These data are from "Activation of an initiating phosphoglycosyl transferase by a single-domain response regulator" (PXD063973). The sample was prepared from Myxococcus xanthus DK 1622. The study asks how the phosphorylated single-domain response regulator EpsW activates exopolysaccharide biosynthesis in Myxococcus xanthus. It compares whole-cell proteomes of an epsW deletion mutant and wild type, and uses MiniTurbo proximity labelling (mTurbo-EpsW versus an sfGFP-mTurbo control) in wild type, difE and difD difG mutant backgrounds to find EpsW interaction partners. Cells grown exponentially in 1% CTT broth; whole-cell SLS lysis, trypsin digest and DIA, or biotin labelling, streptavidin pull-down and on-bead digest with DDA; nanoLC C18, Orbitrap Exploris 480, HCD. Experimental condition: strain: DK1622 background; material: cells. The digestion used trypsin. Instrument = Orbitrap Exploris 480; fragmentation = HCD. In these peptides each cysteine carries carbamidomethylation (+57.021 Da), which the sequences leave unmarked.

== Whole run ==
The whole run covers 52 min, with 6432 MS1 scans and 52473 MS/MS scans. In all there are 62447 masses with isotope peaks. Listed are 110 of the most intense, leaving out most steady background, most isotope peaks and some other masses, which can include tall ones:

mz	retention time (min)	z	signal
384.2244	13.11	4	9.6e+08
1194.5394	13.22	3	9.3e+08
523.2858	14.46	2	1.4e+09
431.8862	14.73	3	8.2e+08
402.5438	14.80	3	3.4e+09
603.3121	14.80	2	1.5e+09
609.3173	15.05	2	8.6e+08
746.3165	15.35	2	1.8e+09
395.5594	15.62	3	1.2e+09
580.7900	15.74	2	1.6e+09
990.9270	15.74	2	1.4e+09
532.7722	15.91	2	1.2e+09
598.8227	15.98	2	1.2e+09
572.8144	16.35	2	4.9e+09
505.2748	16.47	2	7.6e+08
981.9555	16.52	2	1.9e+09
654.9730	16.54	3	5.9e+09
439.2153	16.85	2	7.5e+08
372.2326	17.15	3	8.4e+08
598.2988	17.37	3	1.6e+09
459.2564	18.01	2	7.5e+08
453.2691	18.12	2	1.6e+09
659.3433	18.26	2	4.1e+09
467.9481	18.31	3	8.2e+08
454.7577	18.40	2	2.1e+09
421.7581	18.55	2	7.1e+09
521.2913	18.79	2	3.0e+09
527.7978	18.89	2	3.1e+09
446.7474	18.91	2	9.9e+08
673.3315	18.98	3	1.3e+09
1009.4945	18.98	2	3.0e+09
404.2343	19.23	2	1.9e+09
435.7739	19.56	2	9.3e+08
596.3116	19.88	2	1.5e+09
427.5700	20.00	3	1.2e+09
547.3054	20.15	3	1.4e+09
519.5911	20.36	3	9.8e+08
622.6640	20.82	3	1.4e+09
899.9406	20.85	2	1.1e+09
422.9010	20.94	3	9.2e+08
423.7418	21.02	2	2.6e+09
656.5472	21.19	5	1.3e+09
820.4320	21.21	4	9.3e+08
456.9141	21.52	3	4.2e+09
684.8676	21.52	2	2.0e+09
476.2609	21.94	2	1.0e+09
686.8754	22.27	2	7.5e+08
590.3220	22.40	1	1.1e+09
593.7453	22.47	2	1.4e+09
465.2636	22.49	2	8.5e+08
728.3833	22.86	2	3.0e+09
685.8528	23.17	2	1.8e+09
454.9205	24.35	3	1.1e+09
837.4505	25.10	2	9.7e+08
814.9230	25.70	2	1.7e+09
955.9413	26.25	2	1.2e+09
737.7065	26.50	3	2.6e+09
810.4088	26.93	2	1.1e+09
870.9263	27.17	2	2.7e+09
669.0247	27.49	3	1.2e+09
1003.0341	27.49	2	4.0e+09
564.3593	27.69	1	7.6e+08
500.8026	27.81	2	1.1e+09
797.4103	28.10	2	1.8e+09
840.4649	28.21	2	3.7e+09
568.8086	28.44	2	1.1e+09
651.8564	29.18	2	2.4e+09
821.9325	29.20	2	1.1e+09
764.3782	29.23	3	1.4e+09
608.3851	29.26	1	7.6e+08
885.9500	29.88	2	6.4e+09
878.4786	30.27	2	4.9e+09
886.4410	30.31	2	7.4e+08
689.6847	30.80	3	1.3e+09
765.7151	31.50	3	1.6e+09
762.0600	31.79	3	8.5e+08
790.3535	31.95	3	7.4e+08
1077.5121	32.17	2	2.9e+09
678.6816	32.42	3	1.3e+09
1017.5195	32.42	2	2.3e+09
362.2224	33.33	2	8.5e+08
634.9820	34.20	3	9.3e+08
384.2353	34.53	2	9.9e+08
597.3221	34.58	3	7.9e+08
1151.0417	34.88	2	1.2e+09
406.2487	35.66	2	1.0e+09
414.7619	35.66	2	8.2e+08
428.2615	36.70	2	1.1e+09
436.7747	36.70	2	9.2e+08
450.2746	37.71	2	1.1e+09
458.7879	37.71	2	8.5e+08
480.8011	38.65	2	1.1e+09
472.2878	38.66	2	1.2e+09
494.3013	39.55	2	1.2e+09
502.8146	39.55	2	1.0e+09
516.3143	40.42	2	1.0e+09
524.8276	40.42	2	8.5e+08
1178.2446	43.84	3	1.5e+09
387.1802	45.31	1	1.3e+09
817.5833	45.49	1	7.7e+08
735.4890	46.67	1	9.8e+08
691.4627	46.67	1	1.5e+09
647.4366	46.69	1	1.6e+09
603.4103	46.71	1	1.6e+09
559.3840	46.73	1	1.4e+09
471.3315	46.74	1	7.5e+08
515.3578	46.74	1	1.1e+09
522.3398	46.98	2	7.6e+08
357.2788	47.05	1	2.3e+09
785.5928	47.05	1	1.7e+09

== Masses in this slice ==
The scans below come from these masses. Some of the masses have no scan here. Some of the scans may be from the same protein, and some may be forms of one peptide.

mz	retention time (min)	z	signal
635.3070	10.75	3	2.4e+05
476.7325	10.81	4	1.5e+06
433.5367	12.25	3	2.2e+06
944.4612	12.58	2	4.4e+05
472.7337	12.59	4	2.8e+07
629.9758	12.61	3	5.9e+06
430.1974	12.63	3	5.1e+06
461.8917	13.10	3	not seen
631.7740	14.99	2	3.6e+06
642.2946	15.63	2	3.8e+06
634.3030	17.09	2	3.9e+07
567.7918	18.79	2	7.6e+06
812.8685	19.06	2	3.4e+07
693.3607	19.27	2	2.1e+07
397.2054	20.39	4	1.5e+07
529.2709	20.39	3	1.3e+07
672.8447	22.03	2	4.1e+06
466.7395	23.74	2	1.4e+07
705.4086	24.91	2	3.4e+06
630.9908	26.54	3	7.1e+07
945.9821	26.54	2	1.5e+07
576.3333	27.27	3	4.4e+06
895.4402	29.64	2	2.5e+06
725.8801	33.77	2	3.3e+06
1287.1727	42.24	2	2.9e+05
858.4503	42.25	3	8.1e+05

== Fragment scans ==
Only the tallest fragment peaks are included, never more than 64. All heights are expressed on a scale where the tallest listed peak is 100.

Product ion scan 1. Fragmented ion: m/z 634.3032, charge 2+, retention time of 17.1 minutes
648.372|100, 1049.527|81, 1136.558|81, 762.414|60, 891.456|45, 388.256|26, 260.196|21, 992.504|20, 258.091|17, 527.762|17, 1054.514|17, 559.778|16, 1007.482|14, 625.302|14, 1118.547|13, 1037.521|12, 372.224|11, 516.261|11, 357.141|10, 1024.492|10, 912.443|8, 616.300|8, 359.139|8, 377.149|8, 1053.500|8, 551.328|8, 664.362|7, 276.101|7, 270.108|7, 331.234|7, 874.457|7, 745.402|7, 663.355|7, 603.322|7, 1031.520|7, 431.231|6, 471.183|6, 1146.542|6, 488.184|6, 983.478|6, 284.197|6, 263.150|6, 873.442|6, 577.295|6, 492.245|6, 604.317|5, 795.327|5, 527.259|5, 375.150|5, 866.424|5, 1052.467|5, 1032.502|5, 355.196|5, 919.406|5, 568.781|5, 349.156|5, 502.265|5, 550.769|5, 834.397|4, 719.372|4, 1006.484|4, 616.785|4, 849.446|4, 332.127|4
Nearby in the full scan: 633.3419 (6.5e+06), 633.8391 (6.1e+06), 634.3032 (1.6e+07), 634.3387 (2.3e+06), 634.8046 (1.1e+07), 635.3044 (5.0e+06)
Candidates:
1. MSGTENPYGLAK, very strong, 99%
Source protein: succinate dehydrogenase (sdhA, Q1D6J1)
Explained peaks:
648.372	y6
1049.527	y10
1136.558	y11
762.414	y7
891.456	y8
388.256	y4
992.504	y9
258.091	b3-H2O
559.778	y11-H2O++
625.302	precursor-H2O++
1118.547	y11-H2O
516.261	y10-H2O++
359.139	b4-H2O
377.149	b4
276.101	b3
331.234	y3
1031.520	y10-H2O
431.231	int(PYGL)
488.184	b5-H2O
873.442	y8-H2O
375.150	int(SGTE)
1032.502	y10-NH3
568.781	y11++
349.156	a4
502.265	int(PYGLA)

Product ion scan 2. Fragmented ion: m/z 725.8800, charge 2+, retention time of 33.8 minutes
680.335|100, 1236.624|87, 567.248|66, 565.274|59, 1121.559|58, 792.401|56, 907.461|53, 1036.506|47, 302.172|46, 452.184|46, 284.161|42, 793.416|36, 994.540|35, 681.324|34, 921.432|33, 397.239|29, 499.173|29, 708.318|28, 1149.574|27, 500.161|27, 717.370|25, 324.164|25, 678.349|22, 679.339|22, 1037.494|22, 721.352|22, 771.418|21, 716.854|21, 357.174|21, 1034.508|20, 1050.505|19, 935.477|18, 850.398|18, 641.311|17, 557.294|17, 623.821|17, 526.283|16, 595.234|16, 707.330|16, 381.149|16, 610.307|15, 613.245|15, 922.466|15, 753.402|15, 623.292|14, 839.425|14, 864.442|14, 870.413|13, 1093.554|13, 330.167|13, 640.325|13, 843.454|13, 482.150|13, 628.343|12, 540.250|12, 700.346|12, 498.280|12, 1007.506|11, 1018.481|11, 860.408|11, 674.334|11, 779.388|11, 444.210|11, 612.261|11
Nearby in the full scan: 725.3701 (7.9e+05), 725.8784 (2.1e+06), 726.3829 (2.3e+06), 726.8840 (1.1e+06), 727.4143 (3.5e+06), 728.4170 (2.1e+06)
Candidates:
1. TLSLENLIDQHAP, very strong, 99%
Source protein: SpoVR-like protein (MXAN_5828, Q1D058)
Explained peaks:
680.335	y6
1236.624	y11
567.248	y5
907.461	y8
1036.506	y9
302.172	b3
452.184	int(DQHA)
284.161	b3-H2O
793.416	y7
397.239	b4-H2O
1149.574	y10
717.370	precursor-NH3++
324.164	y3
771.418	b7
357.174	int(LEN)
641.311	b6-NH3
623.821	b11-H2O++
526.283	b5-H2O
381.149	int(DQH)
610.307	y11-NH3++
753.402	b7-H2O
330.167	int(SLE)
640.325	b6-H2O
1018.481	y9-H2O
444.210	int(SLEN)

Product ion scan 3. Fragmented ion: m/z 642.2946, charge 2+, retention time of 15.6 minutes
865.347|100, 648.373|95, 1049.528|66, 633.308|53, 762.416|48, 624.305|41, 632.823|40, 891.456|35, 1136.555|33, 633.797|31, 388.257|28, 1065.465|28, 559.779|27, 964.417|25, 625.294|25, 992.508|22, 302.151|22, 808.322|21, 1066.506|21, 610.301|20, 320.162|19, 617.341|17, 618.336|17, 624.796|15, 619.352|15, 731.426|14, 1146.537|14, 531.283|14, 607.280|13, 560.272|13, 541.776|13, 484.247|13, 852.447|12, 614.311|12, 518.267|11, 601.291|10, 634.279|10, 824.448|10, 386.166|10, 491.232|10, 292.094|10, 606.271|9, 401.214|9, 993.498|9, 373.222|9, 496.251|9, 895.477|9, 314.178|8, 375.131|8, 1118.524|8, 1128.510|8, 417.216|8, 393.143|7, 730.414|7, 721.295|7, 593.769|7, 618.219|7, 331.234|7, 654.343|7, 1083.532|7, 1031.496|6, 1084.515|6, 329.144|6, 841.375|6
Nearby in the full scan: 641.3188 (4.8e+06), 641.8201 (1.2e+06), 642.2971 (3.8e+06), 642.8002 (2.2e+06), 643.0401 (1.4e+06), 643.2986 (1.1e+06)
Compared with scan 1, the neutral mass is about 15.98 Da heavier. Recurring here: that scan's y3, y4, y6, y7, y8, y9, y10 and y11. Moved by the same mass: that scan's b4 to 393.143.
Candidates:
1. M[Oxidation]SGTENPYGLAK, strong, 90%
Source protein: succinate dehydrogenase (sdhA, Q1D6J1)
Explained peaks:
648.373	y6
1049.528	y10
762.416	y7
891.456	y8
1136.555	y11
633.797	precursor-NH3++
388.257	y4
559.779	y11-H2O++
992.508	y9
610.301	precursor-CH4SO++
560.272	y11-NH3++
292.094	b3
375.131	b4-H2O
393.143	b4
618.219	b6-H2O
331.234	y3
329.144	b4-CH4SO
Likely also present: FATVGSDDQGMR (2+, m/z 642.29): b3 320.162, y5 606.271, y6 721.295, y7 808.322, y8 865.347, y9 964.417, y10 1065.465

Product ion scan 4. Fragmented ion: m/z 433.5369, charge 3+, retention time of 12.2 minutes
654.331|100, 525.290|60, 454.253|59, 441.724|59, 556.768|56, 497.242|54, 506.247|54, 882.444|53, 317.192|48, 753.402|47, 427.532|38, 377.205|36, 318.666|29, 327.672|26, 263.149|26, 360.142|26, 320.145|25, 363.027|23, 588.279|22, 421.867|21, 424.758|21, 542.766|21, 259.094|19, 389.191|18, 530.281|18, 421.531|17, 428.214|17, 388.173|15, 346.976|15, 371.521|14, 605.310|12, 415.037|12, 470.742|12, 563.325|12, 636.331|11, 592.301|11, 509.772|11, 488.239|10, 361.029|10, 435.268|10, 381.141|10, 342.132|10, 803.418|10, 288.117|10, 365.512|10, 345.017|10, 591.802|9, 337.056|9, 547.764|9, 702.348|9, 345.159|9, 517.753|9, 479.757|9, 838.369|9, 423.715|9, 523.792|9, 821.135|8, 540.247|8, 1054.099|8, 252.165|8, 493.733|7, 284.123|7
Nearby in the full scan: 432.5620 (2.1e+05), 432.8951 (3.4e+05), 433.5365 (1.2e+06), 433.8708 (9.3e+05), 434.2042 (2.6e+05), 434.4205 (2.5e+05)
Candidates:
1. DATEEVEAHAAR, very strong, 99%
Source protein: Transglycosylase SLT domain protein (MXAN_4034, Q1D560)
Explained peaks:
654.331	y6
525.290	y5
454.253	y4
441.724	y8++
556.768	y10++
497.242	y9-H2O++
506.247	y9++
882.444	y8
317.192	y3
753.402	y7
427.532	precursor-H2O+++
377.205	y7++
318.666	y6-H2O++
327.672	y6++
263.149	y5++
360.142	int(TEE)
259.094	int(EE)
636.331	y6-H2O
342.132	int(TEE-H2O)
288.117	b3
547.764	y10-H2O++

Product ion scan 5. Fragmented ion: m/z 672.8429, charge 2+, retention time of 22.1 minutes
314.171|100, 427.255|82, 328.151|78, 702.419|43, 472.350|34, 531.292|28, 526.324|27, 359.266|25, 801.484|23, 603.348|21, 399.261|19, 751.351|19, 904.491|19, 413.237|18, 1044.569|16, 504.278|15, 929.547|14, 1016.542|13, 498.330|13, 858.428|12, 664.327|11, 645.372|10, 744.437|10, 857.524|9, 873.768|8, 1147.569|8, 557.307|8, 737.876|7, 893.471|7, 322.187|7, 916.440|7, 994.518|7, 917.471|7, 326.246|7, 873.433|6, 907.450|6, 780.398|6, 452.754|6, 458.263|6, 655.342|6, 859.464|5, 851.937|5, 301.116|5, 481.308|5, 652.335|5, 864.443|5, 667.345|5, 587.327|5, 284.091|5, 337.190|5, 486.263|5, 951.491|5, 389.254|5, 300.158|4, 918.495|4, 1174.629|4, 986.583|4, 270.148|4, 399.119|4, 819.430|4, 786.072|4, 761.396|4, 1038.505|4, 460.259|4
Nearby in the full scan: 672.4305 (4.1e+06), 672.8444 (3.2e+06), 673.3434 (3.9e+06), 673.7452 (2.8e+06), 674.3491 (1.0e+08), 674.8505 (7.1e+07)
Candidates:
1. GNEDQVVVDITR, very strong, 99%
Source protein: Uncharacterized protein (MXAN_3082, Q1D7T8)
Explained peaks:
702.419	y6
801.484	y7
603.348	y5
1044.569	y9
504.278	y4
929.547	y8
664.327	precursor-NH3++
301.116	b3
284.091	b3-NH3
486.263	y4-H2O
389.254	y3
399.119	b4-NH3

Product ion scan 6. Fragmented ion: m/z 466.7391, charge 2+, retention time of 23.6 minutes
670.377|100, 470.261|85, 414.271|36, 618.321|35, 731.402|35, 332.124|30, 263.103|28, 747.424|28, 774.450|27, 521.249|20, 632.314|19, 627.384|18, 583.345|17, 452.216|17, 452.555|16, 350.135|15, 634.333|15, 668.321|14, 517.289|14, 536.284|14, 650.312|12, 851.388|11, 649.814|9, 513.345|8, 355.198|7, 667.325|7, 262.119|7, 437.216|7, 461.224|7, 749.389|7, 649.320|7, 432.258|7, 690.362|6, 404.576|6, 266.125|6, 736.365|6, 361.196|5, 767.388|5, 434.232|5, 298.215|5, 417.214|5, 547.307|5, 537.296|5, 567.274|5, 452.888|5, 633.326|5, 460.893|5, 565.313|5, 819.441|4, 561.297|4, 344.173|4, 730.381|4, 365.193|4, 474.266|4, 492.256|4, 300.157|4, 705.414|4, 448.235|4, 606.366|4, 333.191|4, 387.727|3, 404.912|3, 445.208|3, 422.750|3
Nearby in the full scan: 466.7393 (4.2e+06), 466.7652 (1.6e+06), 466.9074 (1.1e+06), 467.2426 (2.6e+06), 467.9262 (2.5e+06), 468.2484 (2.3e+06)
Candidates:
1. DFSLPEPK, weak, 45%
Source protein: succinate dehydrogenase (sdhA, Q1D6J1), if the peptide is right
Explained peaks:
670.377	y6
470.261	y4
332.124	b3-H2O
263.103	b2
583.345	y5
350.135	b3
355.198	y3-H2O
445.208	b4-H2O

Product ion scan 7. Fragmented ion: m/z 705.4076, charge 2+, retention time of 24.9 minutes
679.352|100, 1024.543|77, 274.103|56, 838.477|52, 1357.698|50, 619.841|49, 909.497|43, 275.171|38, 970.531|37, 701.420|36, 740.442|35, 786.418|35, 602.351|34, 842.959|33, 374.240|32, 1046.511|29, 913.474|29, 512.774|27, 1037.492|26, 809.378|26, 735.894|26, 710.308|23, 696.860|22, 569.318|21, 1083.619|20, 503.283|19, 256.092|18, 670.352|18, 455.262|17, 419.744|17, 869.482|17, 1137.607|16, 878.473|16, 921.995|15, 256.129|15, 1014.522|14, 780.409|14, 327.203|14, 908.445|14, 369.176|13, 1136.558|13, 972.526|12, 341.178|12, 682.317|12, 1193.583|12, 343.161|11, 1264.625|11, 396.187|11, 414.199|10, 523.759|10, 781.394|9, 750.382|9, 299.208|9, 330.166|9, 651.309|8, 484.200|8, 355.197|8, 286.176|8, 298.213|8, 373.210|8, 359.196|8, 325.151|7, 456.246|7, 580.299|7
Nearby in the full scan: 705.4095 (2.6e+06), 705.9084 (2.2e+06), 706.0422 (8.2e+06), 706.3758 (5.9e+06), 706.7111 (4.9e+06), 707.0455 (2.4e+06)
Candidates:
1. AGVVLTEPVQAVAR, strong, 90%
Source protein: Threonylcarbamoyl-AMP synthase (MXAN_1545, Q1DC26)
Explained peaks:
970.531	y9
740.442	y7
1083.619	y10
869.482	y8
327.203	b4
299.208	a4

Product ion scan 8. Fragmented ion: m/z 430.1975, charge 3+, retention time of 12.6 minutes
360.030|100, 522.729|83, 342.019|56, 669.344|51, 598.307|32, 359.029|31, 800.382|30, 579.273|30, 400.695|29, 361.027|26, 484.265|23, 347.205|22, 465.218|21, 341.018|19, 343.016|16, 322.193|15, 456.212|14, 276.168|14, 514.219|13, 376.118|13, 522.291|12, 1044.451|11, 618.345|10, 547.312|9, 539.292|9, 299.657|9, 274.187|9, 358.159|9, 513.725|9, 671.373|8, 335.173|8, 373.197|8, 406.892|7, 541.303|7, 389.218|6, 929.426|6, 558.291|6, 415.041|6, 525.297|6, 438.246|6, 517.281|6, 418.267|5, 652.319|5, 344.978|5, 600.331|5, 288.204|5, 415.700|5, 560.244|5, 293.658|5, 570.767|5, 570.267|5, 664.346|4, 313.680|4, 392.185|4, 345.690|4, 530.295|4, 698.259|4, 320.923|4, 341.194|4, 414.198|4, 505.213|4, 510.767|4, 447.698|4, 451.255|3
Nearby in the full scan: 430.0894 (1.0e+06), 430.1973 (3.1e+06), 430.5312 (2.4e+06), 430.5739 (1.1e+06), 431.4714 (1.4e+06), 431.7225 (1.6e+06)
Candidates:
1. MIDEMANHATR, very strong, 99%
Source protein: SpoVR-like protein (MXAN_5828, Q1D058)
Explained peaks:
522.729	y9++
669.344	y6
598.307	y5
800.382	y7
579.273	y10++
400.695	y7++
484.265	y4
347.205	y3
465.218	y8++
456.212	y8-H2O++
276.168	y2
514.219	y9-NH3++
376.118	int(DEM)
1044.451	y9
299.657	y5++
358.159	int(IDE)
513.725	y9-H2O++
335.173	y6++
929.426	y8
652.319	y6-NH3
570.767	y10-NH3++
570.267	y10-H2O++
392.185	y7-NH3++

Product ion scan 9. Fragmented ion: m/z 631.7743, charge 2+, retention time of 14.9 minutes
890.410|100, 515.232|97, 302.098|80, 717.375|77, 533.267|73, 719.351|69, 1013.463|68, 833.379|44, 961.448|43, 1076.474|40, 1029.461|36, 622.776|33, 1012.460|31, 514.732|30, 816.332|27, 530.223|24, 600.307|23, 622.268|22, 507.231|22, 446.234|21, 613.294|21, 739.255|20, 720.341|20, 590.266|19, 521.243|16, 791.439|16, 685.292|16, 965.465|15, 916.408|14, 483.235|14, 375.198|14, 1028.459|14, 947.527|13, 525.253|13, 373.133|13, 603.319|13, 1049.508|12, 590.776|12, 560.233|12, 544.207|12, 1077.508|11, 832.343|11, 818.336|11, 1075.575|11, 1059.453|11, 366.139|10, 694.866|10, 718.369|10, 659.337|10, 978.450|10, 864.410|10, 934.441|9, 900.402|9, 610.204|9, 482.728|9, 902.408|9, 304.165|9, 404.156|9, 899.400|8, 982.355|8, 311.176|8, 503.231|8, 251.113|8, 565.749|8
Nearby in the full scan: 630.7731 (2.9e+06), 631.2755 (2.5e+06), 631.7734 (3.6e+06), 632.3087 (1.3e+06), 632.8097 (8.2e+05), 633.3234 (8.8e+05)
Candidates:
1. DADAGNWSAAER, very strong, 99%
Source protein: DnaJ domain protein (MXAN_2745, Q1D8R1)
Explained peaks:
890.410	y8
302.098	b3
533.267	y5
719.351	y6
961.448	y9
1076.474	y10
530.223	y10-NH3++
446.234	y4
375.198	y3
373.133	b4
1059.453	y10-NH3
304.165	y2
565.749	y11-NH3++

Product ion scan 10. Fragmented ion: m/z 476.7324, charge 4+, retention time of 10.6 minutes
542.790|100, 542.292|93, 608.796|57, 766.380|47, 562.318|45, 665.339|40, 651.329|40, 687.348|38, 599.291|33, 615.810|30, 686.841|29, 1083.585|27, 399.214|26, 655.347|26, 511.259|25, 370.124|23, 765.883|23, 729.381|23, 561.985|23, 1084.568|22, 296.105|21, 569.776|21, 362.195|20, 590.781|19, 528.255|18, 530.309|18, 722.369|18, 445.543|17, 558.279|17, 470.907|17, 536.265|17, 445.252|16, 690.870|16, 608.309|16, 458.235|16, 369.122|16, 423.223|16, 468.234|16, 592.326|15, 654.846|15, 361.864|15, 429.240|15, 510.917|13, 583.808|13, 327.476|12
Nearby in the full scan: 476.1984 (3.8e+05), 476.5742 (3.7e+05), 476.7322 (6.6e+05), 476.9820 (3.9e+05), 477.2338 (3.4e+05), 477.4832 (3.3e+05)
Candidates:
1. SQGTSAAAM[Oxidation]PEKHFQAAR, very strong, 99%
Source protein: succinate dehydrogenase (sdhA, Q1D6J1)
Explained peaks:
542.790	y9++ M+1
542.292	y9++
651.329	y11++
687.348	y12++ M+1
615.810	y10++
686.841	y12++
1083.585	y9
765.883	y14++
729.381	y6
722.369	y13++
445.252	y4
458.235	y12+++
592.326	y5
654.846	y12-CH4SO++
361.864	y9+++
429.240	y7++
510.917	y14+++
583.808	y10-CH4SO++

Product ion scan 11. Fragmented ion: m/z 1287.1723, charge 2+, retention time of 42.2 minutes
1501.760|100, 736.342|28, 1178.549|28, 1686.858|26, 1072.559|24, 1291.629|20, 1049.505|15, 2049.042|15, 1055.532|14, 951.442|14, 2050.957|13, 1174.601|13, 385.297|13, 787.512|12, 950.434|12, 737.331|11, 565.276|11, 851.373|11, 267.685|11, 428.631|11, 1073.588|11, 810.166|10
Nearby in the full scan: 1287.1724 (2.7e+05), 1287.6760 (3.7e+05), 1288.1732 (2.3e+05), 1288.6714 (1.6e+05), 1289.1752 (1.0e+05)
Candidates:
1. LLQGLTNFGQPIIEVVDGNFENR, strong, 90%
Source protein: SpoVR-like protein (MXAN_5828, Q1D058)
Explained peaks:
1501.760	y13
736.342	y6
1178.549	y10
1686.858	y15
1291.629	y11
1049.505	y9
2049.042	y18
951.442	y8 M+1
950.434	y8
565.276	y4
851.373	y7

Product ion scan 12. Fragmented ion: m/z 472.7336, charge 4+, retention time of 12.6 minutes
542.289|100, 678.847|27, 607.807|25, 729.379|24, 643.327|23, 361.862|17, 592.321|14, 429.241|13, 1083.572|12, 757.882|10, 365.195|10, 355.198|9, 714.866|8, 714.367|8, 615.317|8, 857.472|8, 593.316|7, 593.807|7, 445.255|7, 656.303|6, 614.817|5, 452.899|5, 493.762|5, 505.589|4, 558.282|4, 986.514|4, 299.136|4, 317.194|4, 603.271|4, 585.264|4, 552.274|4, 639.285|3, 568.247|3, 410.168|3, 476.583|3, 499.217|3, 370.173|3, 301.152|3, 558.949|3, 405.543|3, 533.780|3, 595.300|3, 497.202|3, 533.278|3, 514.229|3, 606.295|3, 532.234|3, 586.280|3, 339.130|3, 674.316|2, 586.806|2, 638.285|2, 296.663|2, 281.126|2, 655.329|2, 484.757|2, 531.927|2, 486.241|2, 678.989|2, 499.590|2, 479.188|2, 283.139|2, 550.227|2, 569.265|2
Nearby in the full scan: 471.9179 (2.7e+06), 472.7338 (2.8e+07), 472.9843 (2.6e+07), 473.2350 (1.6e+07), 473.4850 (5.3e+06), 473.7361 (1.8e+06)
Against scan 10, this peptide measures about 16.00 Da lighter. The peaks in common include scan 10's y4, y5, y6, y7++, y9, y9++ and y9+++. Shifted by that mass, divided by the ion's charge: that scan's y10++ to 607.807, y11++ to 643.327, y12++ to 678.847, y12+++ to 452.899, y13++ to 714.367.
Candidates:
1. SQGTSAAAMPEKHFQAAR, very strong, 99%
Source protein: succinate dehydrogenase (sdhA, Q1D6J1)
Explained peaks:
542.289	y9++
678.847	y12++
607.807	y10++
729.379	y6
643.327	y11++
361.862	y9+++
592.321	y5
429.241	y7++
1083.572	y9
757.882	y14++
365.195	y6++
355.198	int(PEK)
714.866	y13++ M+1
714.367	y13++
857.472	y7
445.255	y4
656.303	b8-H2O
452.899	y12+++
493.762	y8++
505.589	y14+++
558.282	y16+++
986.514	y8
317.194	y3
603.271	b7
585.264	b7-H2O
476.583	y13+++
301.152	int(SAAA)
405.543	y10+++
533.780	y9-NH3++
533.278	y9-H2O++
514.229	b6-H2O
532.234	b6
674.316	b8
296.663	y5++
484.757	y8-H2O++
486.241	int(MPEK)

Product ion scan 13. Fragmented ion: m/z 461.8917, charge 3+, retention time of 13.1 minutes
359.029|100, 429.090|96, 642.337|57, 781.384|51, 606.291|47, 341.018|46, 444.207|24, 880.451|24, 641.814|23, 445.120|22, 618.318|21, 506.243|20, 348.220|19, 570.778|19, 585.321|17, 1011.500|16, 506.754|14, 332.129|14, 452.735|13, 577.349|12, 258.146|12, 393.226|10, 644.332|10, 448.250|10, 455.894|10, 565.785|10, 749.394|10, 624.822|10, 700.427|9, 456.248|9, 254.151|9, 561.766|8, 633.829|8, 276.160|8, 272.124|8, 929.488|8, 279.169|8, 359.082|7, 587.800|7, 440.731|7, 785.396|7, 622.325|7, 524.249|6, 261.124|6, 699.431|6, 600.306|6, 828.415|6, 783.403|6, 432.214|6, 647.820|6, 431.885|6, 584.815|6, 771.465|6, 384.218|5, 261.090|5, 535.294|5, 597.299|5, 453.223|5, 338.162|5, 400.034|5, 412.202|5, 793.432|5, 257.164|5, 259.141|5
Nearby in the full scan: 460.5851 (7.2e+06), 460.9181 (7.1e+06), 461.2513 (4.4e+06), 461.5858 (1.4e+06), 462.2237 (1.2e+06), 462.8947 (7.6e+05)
Candidates:
1. TAAEMVYGREEK, very strong, 99%
Source protein: dihydroneopterin aldolase (MXAN_6878, Q1CX80)
Explained peaks:
781.384	y6
606.291	y10++
880.451	y7
641.814	y11++
618.318	y5
506.243	y8++
570.778	y9++
1011.500	y8
332.129	int(AEM)
258.146	y2-H2O
455.894	precursor-H2O+++
561.766	y9-H2O++
276.160	y2
272.124	int(AAE)
440.731	y7++
600.306	y5-H2O
432.214	y7-NH3++

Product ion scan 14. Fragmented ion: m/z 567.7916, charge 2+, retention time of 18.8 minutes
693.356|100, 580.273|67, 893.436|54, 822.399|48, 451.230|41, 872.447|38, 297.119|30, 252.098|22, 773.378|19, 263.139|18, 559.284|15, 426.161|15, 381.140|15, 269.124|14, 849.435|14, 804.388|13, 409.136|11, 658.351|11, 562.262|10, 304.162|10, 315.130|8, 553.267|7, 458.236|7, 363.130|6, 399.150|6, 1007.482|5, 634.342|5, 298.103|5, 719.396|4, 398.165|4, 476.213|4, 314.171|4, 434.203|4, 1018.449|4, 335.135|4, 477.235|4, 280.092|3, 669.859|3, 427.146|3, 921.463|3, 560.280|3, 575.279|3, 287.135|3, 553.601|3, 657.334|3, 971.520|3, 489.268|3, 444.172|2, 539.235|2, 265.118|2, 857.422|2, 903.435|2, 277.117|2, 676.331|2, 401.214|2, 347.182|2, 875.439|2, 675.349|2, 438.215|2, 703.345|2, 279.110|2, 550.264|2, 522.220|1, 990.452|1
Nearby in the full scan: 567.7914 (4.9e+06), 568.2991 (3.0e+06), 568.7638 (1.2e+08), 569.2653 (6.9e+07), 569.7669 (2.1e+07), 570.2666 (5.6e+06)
Candidates:
1. YVVDVTGPER, very strong, 99%
Source protein: DnaJ domain protein (MXAN_2745, Q1D8R1)
Explained peaks:
872.447	y8
773.378	y7
263.139	b2
559.284	y5
658.351	y6
304.162	y2
458.236	y4
477.235	b4
287.135	y2-NH3
971.520	y9
401.214	y3
Likely also present: ENAELEFER (2+, m/z 568.76): b3 315.130, b4 444.172, y3 451.230, y4 580.273, y5 693.356, y6 822.399, y7 893.436, y8 1007.482

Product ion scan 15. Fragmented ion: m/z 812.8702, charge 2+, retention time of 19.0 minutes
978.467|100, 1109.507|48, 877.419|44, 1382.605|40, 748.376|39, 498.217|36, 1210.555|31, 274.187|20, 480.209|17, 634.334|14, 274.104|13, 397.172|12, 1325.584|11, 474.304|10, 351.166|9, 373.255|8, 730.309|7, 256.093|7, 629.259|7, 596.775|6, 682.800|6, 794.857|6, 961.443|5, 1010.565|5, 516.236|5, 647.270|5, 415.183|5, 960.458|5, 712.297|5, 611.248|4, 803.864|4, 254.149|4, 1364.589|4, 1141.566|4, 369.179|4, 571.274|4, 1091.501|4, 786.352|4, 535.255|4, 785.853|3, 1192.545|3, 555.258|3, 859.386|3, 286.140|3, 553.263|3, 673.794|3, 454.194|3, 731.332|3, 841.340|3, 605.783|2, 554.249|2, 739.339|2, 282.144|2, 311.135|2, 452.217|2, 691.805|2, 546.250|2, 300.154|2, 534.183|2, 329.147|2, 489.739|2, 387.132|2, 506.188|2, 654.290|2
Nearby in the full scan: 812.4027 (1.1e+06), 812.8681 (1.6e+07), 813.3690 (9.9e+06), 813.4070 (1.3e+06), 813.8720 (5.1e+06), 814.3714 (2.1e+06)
Candidates:
1. ELGDTMTENCTVVR, very strong, 99%
Source protein: succinate dehydrogenase (sdhA, Q1D6J1)
Explained peaks:
978.467	y8
1109.507	y9
877.419	y7
1382.605	y12
748.376	y6
498.217	b5-H2O
1210.555	y10
274.187	y2
634.334	y5
274.104	int(GDT)
397.172	b4-H2O
1325.584	y11
474.304	y4
373.255	y3
730.309	b7-H2O
256.093	int(GDT-H2O)
629.259	b6-H2O
596.775	y10-H2O++
682.800	y12-H2O++
961.443	y8-NH3
647.270	b6
415.183	b4
960.458	y8-H2O
803.864	precursor-H2O++
1364.589	y12-H2O
1091.501	y9-H2O
1192.545	y10-H2O
555.258	y9++
286.140	int(LGD)
605.783	y10++
739.339	y13-H2O++
282.144	b3-H2O
691.805	y12++
546.250	y9-H2O++
300.154	b3
489.739	y8++
654.290	y11-H2O++

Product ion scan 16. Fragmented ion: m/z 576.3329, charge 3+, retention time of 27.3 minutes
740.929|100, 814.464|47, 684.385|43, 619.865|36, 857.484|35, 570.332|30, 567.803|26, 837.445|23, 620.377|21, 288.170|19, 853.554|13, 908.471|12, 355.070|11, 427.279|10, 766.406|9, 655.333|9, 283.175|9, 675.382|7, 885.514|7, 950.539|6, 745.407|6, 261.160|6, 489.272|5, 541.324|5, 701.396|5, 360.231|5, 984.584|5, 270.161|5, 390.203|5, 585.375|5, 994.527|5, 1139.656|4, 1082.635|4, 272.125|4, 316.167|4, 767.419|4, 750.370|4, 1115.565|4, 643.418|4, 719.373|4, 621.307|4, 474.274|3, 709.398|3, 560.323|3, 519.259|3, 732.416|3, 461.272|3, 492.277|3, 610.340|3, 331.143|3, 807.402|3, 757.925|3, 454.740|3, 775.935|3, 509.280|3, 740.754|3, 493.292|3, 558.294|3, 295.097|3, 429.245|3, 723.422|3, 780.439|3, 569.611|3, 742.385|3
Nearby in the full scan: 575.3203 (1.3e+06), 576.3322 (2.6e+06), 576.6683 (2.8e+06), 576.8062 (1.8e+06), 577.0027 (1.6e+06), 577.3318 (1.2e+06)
Candidates:
1. VFLEVGPKPSLSNLAR, very strong, 99%
Source protein: Polyketide synthase type I (MXAN_4298, Q1D4F0)
Explained peaks:
740.929	y14++
814.464	y15++
684.385	y13++
619.865	y12++
857.484	y8
570.332	y11++
283.175	int(GPK)
675.382	y13-H2O++
950.539	b9-NH3
261.160	int(FL)
489.272	b4
360.231	b3
390.203	int(FLE)
1139.656	y11
1082.635	y10
732.416	b14-H2O++
493.292	y9++
429.245	y8++

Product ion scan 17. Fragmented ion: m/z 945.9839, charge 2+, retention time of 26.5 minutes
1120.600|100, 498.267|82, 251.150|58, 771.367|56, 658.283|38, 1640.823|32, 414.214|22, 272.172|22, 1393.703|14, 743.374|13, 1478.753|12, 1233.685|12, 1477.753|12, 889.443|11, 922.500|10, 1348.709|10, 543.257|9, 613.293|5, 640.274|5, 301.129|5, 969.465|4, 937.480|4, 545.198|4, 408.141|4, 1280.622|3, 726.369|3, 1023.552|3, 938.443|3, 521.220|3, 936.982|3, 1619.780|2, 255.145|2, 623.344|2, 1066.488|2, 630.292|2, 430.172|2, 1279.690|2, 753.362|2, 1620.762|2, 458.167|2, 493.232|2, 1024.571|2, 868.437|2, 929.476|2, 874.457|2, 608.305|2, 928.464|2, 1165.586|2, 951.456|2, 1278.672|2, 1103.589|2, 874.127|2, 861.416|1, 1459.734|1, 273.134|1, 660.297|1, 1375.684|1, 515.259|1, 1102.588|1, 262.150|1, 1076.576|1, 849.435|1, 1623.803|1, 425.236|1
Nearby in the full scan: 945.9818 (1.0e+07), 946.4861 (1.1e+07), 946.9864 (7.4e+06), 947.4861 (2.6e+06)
Candidates:
1. IHYEDIPTPVLDPEPR, very strong, 99%
Source protein: succinate dehydrogenase (sdhA, Q1D6J1)
Explained peaks:
1120.600	y10
498.267	y4
251.150	b2
771.367	b6
658.283	b5
1640.823	y14
414.214	b3
272.172	y2
1393.703	b12
743.374	a6
1478.753	y13 M+1
1233.685	y11
1477.753	y13
889.443	y15++
922.500	y8
1348.709	y12
543.257	b4
613.293	y5
640.274	b5-H2O
301.129	int(HY)
969.465	b8
937.480	precursor-H2O++ M+1
545.198	int(HYED)
408.141	int(YED)
1023.552	y9
521.220	int(YEDI)
936.982	precursor-H2O++
1619.780	b14
255.145	y2-NH3
623.344	int(PTPVLD)
630.292	a5
430.172	int(HYE)
753.362	b6-H2O
1165.586	b10
951.456	b8-H2O
1278.672	b11
1103.589	y10-H2O M+1
1459.734	y13-H2O
273.134	int(HY-CO)
1375.684	b12-H2O
515.259	a4
1102.588	y10-H2O
1623.803	y14-NH3
425.236	int(PVLD)

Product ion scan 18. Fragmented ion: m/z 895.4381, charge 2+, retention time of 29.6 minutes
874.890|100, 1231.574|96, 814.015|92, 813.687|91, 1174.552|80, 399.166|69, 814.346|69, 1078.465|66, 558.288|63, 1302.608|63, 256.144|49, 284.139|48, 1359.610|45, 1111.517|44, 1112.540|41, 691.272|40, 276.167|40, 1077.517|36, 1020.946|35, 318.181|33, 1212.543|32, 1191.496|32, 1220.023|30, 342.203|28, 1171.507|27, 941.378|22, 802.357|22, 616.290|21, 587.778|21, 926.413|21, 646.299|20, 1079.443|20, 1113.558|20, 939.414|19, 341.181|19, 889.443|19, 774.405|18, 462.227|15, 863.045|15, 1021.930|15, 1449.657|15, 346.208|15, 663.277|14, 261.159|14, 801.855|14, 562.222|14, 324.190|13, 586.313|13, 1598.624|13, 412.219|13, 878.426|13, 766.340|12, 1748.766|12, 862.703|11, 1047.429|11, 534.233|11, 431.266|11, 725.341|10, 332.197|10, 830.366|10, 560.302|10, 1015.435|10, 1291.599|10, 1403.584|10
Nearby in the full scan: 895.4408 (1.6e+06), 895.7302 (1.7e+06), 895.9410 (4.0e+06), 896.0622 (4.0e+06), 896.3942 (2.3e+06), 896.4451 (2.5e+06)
Candidates:
1. VAFIFTGQGSQYAGMGR, strong, 90%
Source protein: Polyketide synthase type I (MXAN_4298, Q1D4F0)
Explained peaks:
1359.610	y13
318.181	b3
1212.543	y12
926.413	y9
431.266	b4

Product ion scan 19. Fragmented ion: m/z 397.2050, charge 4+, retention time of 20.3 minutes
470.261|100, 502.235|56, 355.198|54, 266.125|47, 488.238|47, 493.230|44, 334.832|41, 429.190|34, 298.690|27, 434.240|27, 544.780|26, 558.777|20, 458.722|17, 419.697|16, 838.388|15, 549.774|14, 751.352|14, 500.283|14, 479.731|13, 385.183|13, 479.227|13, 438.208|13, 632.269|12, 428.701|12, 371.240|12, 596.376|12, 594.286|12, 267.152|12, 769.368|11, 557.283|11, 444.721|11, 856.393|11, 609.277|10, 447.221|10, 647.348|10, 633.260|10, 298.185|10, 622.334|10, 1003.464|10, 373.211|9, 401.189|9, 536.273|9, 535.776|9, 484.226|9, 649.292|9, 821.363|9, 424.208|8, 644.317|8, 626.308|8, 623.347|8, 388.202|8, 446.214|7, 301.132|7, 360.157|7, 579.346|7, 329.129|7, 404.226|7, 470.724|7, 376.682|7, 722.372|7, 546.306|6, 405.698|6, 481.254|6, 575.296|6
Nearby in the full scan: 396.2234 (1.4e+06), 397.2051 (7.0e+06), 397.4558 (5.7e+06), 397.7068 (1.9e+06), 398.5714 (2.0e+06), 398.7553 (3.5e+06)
Candidates:
1. GAHYKPDFSLPEPK, very strong, 99%
Source protein: succinate dehydrogenase (sdhA, Q1D6J1)
Explained peaks:
470.261	y4
502.235	b9++
355.198	y3-H2O
266.125	b3
493.230	b9-H2O++
429.190	b4
558.777	b10++
458.722	b8++
549.774	b10-H2O++
751.352	b7-H2O
385.183	b7++
769.368	b7
557.283	b5
1003.464	b9
373.211	y3
301.132	int(HY)
360.157	int(PDF)

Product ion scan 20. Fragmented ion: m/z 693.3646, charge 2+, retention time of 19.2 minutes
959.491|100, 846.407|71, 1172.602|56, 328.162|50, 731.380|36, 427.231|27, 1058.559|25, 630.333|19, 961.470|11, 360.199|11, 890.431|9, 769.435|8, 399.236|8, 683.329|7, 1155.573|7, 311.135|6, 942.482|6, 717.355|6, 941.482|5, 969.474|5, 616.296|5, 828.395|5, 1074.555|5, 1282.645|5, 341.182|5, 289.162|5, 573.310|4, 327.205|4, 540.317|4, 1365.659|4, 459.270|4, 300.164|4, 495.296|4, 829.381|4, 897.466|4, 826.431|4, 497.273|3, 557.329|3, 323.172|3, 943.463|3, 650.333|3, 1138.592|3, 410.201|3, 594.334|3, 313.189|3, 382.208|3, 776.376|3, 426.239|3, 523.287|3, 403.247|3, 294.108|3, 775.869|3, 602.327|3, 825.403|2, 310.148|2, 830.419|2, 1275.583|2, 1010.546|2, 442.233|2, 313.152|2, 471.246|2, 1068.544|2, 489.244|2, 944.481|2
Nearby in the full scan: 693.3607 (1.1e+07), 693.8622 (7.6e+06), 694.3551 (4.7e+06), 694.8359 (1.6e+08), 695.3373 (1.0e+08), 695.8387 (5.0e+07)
Candidates:
1. NVNVLDTGNVANR, strong, 90%
Source protein: succinate dehydrogenase (sdhA, Q1D6J1)
Explained peaks:
959.491	y9
846.407	y8
1172.602	y11
328.162	b3
731.380	y7
427.231	b4
1058.559	y10
630.333	y6
360.199	y3
399.236	a4
1155.573	y11-NH3
311.135	b3-NH3
942.482	y9-H2O M+1
941.482	y9-H2O
828.395	y8-H2O
289.162	y2
573.310	y5
327.205	int(NVL)
540.317	b5
459.270	y4
300.164	a3
829.381	y8-NH3
410.201	b4-NH3
313.189	int(VNV)
523.287	b5-NH3
310.148	b3-H2O
471.246	y9-H2O++

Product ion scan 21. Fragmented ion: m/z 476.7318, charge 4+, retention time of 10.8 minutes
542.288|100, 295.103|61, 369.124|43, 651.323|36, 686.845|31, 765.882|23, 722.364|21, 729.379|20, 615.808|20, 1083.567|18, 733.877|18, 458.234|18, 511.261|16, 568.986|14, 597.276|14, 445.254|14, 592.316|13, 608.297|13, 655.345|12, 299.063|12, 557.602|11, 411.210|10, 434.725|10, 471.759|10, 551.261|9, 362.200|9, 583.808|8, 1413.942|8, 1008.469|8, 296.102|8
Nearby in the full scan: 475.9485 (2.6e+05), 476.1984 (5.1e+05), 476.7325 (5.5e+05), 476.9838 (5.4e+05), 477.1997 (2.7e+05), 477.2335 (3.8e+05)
The same precursor as scan 10 and at about the same time. Shared peaks include scan 10's y9, y9++, y10++, y11++, y12++, y12+++, y13++ and y14++.
Candidates:
1. SQGTSAAAM[Oxidation]PEKHFQAAR, very strong, 99%
Source protein: succinate dehydrogenase (sdhA, Q1D6J1)
Explained peaks:
542.288	y9++
651.323	y11++
686.845	y12++
765.882	y14++
722.364	y13++
729.379	y6
615.808	y10++
1083.567	y9
733.877	y14-CH4SO++
458.234	y12+++
445.254	y4
592.316	y5
583.808	y10-CH4SO++

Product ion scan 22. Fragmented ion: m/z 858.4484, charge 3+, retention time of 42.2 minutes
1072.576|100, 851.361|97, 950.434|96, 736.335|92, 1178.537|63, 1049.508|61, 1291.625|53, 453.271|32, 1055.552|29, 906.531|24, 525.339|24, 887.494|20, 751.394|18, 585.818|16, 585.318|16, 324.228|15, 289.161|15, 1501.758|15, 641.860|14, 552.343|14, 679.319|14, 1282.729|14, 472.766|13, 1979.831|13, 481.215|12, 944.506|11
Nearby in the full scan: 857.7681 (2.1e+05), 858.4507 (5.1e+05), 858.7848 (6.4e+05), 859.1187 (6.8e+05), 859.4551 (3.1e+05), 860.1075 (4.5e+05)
Same neutral mass as scan 11, at another charge and at about the same time. The peaks in common include that scan's y6, y7, y8, y9, y10, y11 and y13.
Candidates:
1. LLQGLTNFGQPIIEVVDGNFENR, very strong, 99%
Source protein: SpoVR-like protein (MXAN_5828, Q1D058)
Explained peaks:
1072.576	b10
851.361	y7
950.434	y8
736.335	y6
1178.537	y10
1049.508	y9
1291.625	y11
453.271	int(PIIE)
1055.552	b10-NH3
525.339	b5
887.494	b8
751.394	y13++
324.228	int(PII)
289.161	y2
1501.758	y13
679.319	y5
1282.729	b12
944.506	b9

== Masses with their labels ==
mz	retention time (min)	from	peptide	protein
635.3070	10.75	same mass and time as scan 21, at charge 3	SQGTSAAAM[Oxidation]PEKHFQAAR	sdhA
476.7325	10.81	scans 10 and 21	SQGTSAAAM[Oxidation]PEKHFQAAR	sdhA
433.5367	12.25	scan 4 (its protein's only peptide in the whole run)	DATEEVEAHAAR	Transglycosylase SLT domain protein (Q1D560) (rests on one peptide)
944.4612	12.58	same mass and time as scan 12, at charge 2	SQGTSAAAMPEKHFQAAR	sdhA
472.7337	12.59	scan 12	SQGTSAAAMPEKHFQAAR	sdhA
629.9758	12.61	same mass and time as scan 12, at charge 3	SQGTSAAAMPEKHFQAAR	sdhA
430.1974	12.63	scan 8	MIDEMANHATR	SpoVR-like protein (Q1D058)
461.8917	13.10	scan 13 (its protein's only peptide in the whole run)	TAAEMVYGREEK	dihydroneopterin aldolase (Q1CX80) (rests on one peptide)
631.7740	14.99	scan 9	DADAGNWSAAER	DnaJ domain protein (Q1D8R1)
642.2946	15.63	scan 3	M[Oxidation]SGTENPYGLAK	sdhA
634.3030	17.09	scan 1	MSGTENPYGLAK	sdhA
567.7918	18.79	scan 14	YVVDVTGPER	DnaJ domain protein (Q1D8R1)
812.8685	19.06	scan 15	ELGDTMTENCTVVR	sdhA
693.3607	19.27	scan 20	NVNVLDTGNVANR	sdhA
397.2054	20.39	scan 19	GAHYKPDFSLPEPK	sdhA
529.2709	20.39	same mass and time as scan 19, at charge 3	GAHYKPDFSLPEPK	sdhA
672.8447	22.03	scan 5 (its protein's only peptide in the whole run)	GNEDQVVVDITR	Uncharacterized protein (Q1D7T8) (rests on one peptide)
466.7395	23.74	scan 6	DFSLPEPK (only a guess)	sdhA, if the peptide is right
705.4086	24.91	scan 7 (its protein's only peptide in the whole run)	AGVVLTEPVQAVAR	Threonylcarbamoyl-AMP synthase (Q1DC26) (rests on one peptide)
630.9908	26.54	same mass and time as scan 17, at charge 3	IHYEDIPTPVLDPEPR	sdhA
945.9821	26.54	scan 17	IHYEDIPTPVLDPEPR	sdhA
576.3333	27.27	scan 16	VFLEVGPKPSLSNLAR	Polyketide synthase type I (Q1D4F0)
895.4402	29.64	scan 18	VAFIFTGQGSQYAGMGR	Polyketide synthase type I (Q1D4F0)
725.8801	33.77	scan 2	TLSLENLIDQHAP	SpoVR-like protein (Q1D058)
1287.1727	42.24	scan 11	LLQGLTNFGQPIIEVVDGNFENR	SpoVR-like protein (Q1D058)
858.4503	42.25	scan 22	LLQGLTNFGQPIIEVVDGNFENR	SpoVR-like protein (Q1D058)

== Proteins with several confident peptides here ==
- Scans 1, 3, 10, 12, 15, 17, 19, 20 and 21: 6 peptides of succinate dehydrogenase (sdhA, Q1D6J1). These scans cover residues 441-458, 471-496, 517-529, 559-572 and 608-623 of its 626 residues. Scan 6 may belong here too.
- Scans 2, 8, 11 and 22: 3 peptides of SpoVR-like protein (MXAN_5828, Q1D058). These scans cover residues 126-136, 156-168 and 414-436 of its 497 residues.
- Scans 9 and 14: 2 peptides of DnaJ domain protein (MXAN_2745, Q1D8R1). These scans cover residues 116-125 and 167-178 of its 218 residues.
- Scans 16 and 18: 2 peptides of Polyketide synthase type I (MXAN_4298, Q1D4F0). These scans cover residues 565-581 and 828-843 of its 1853 residues.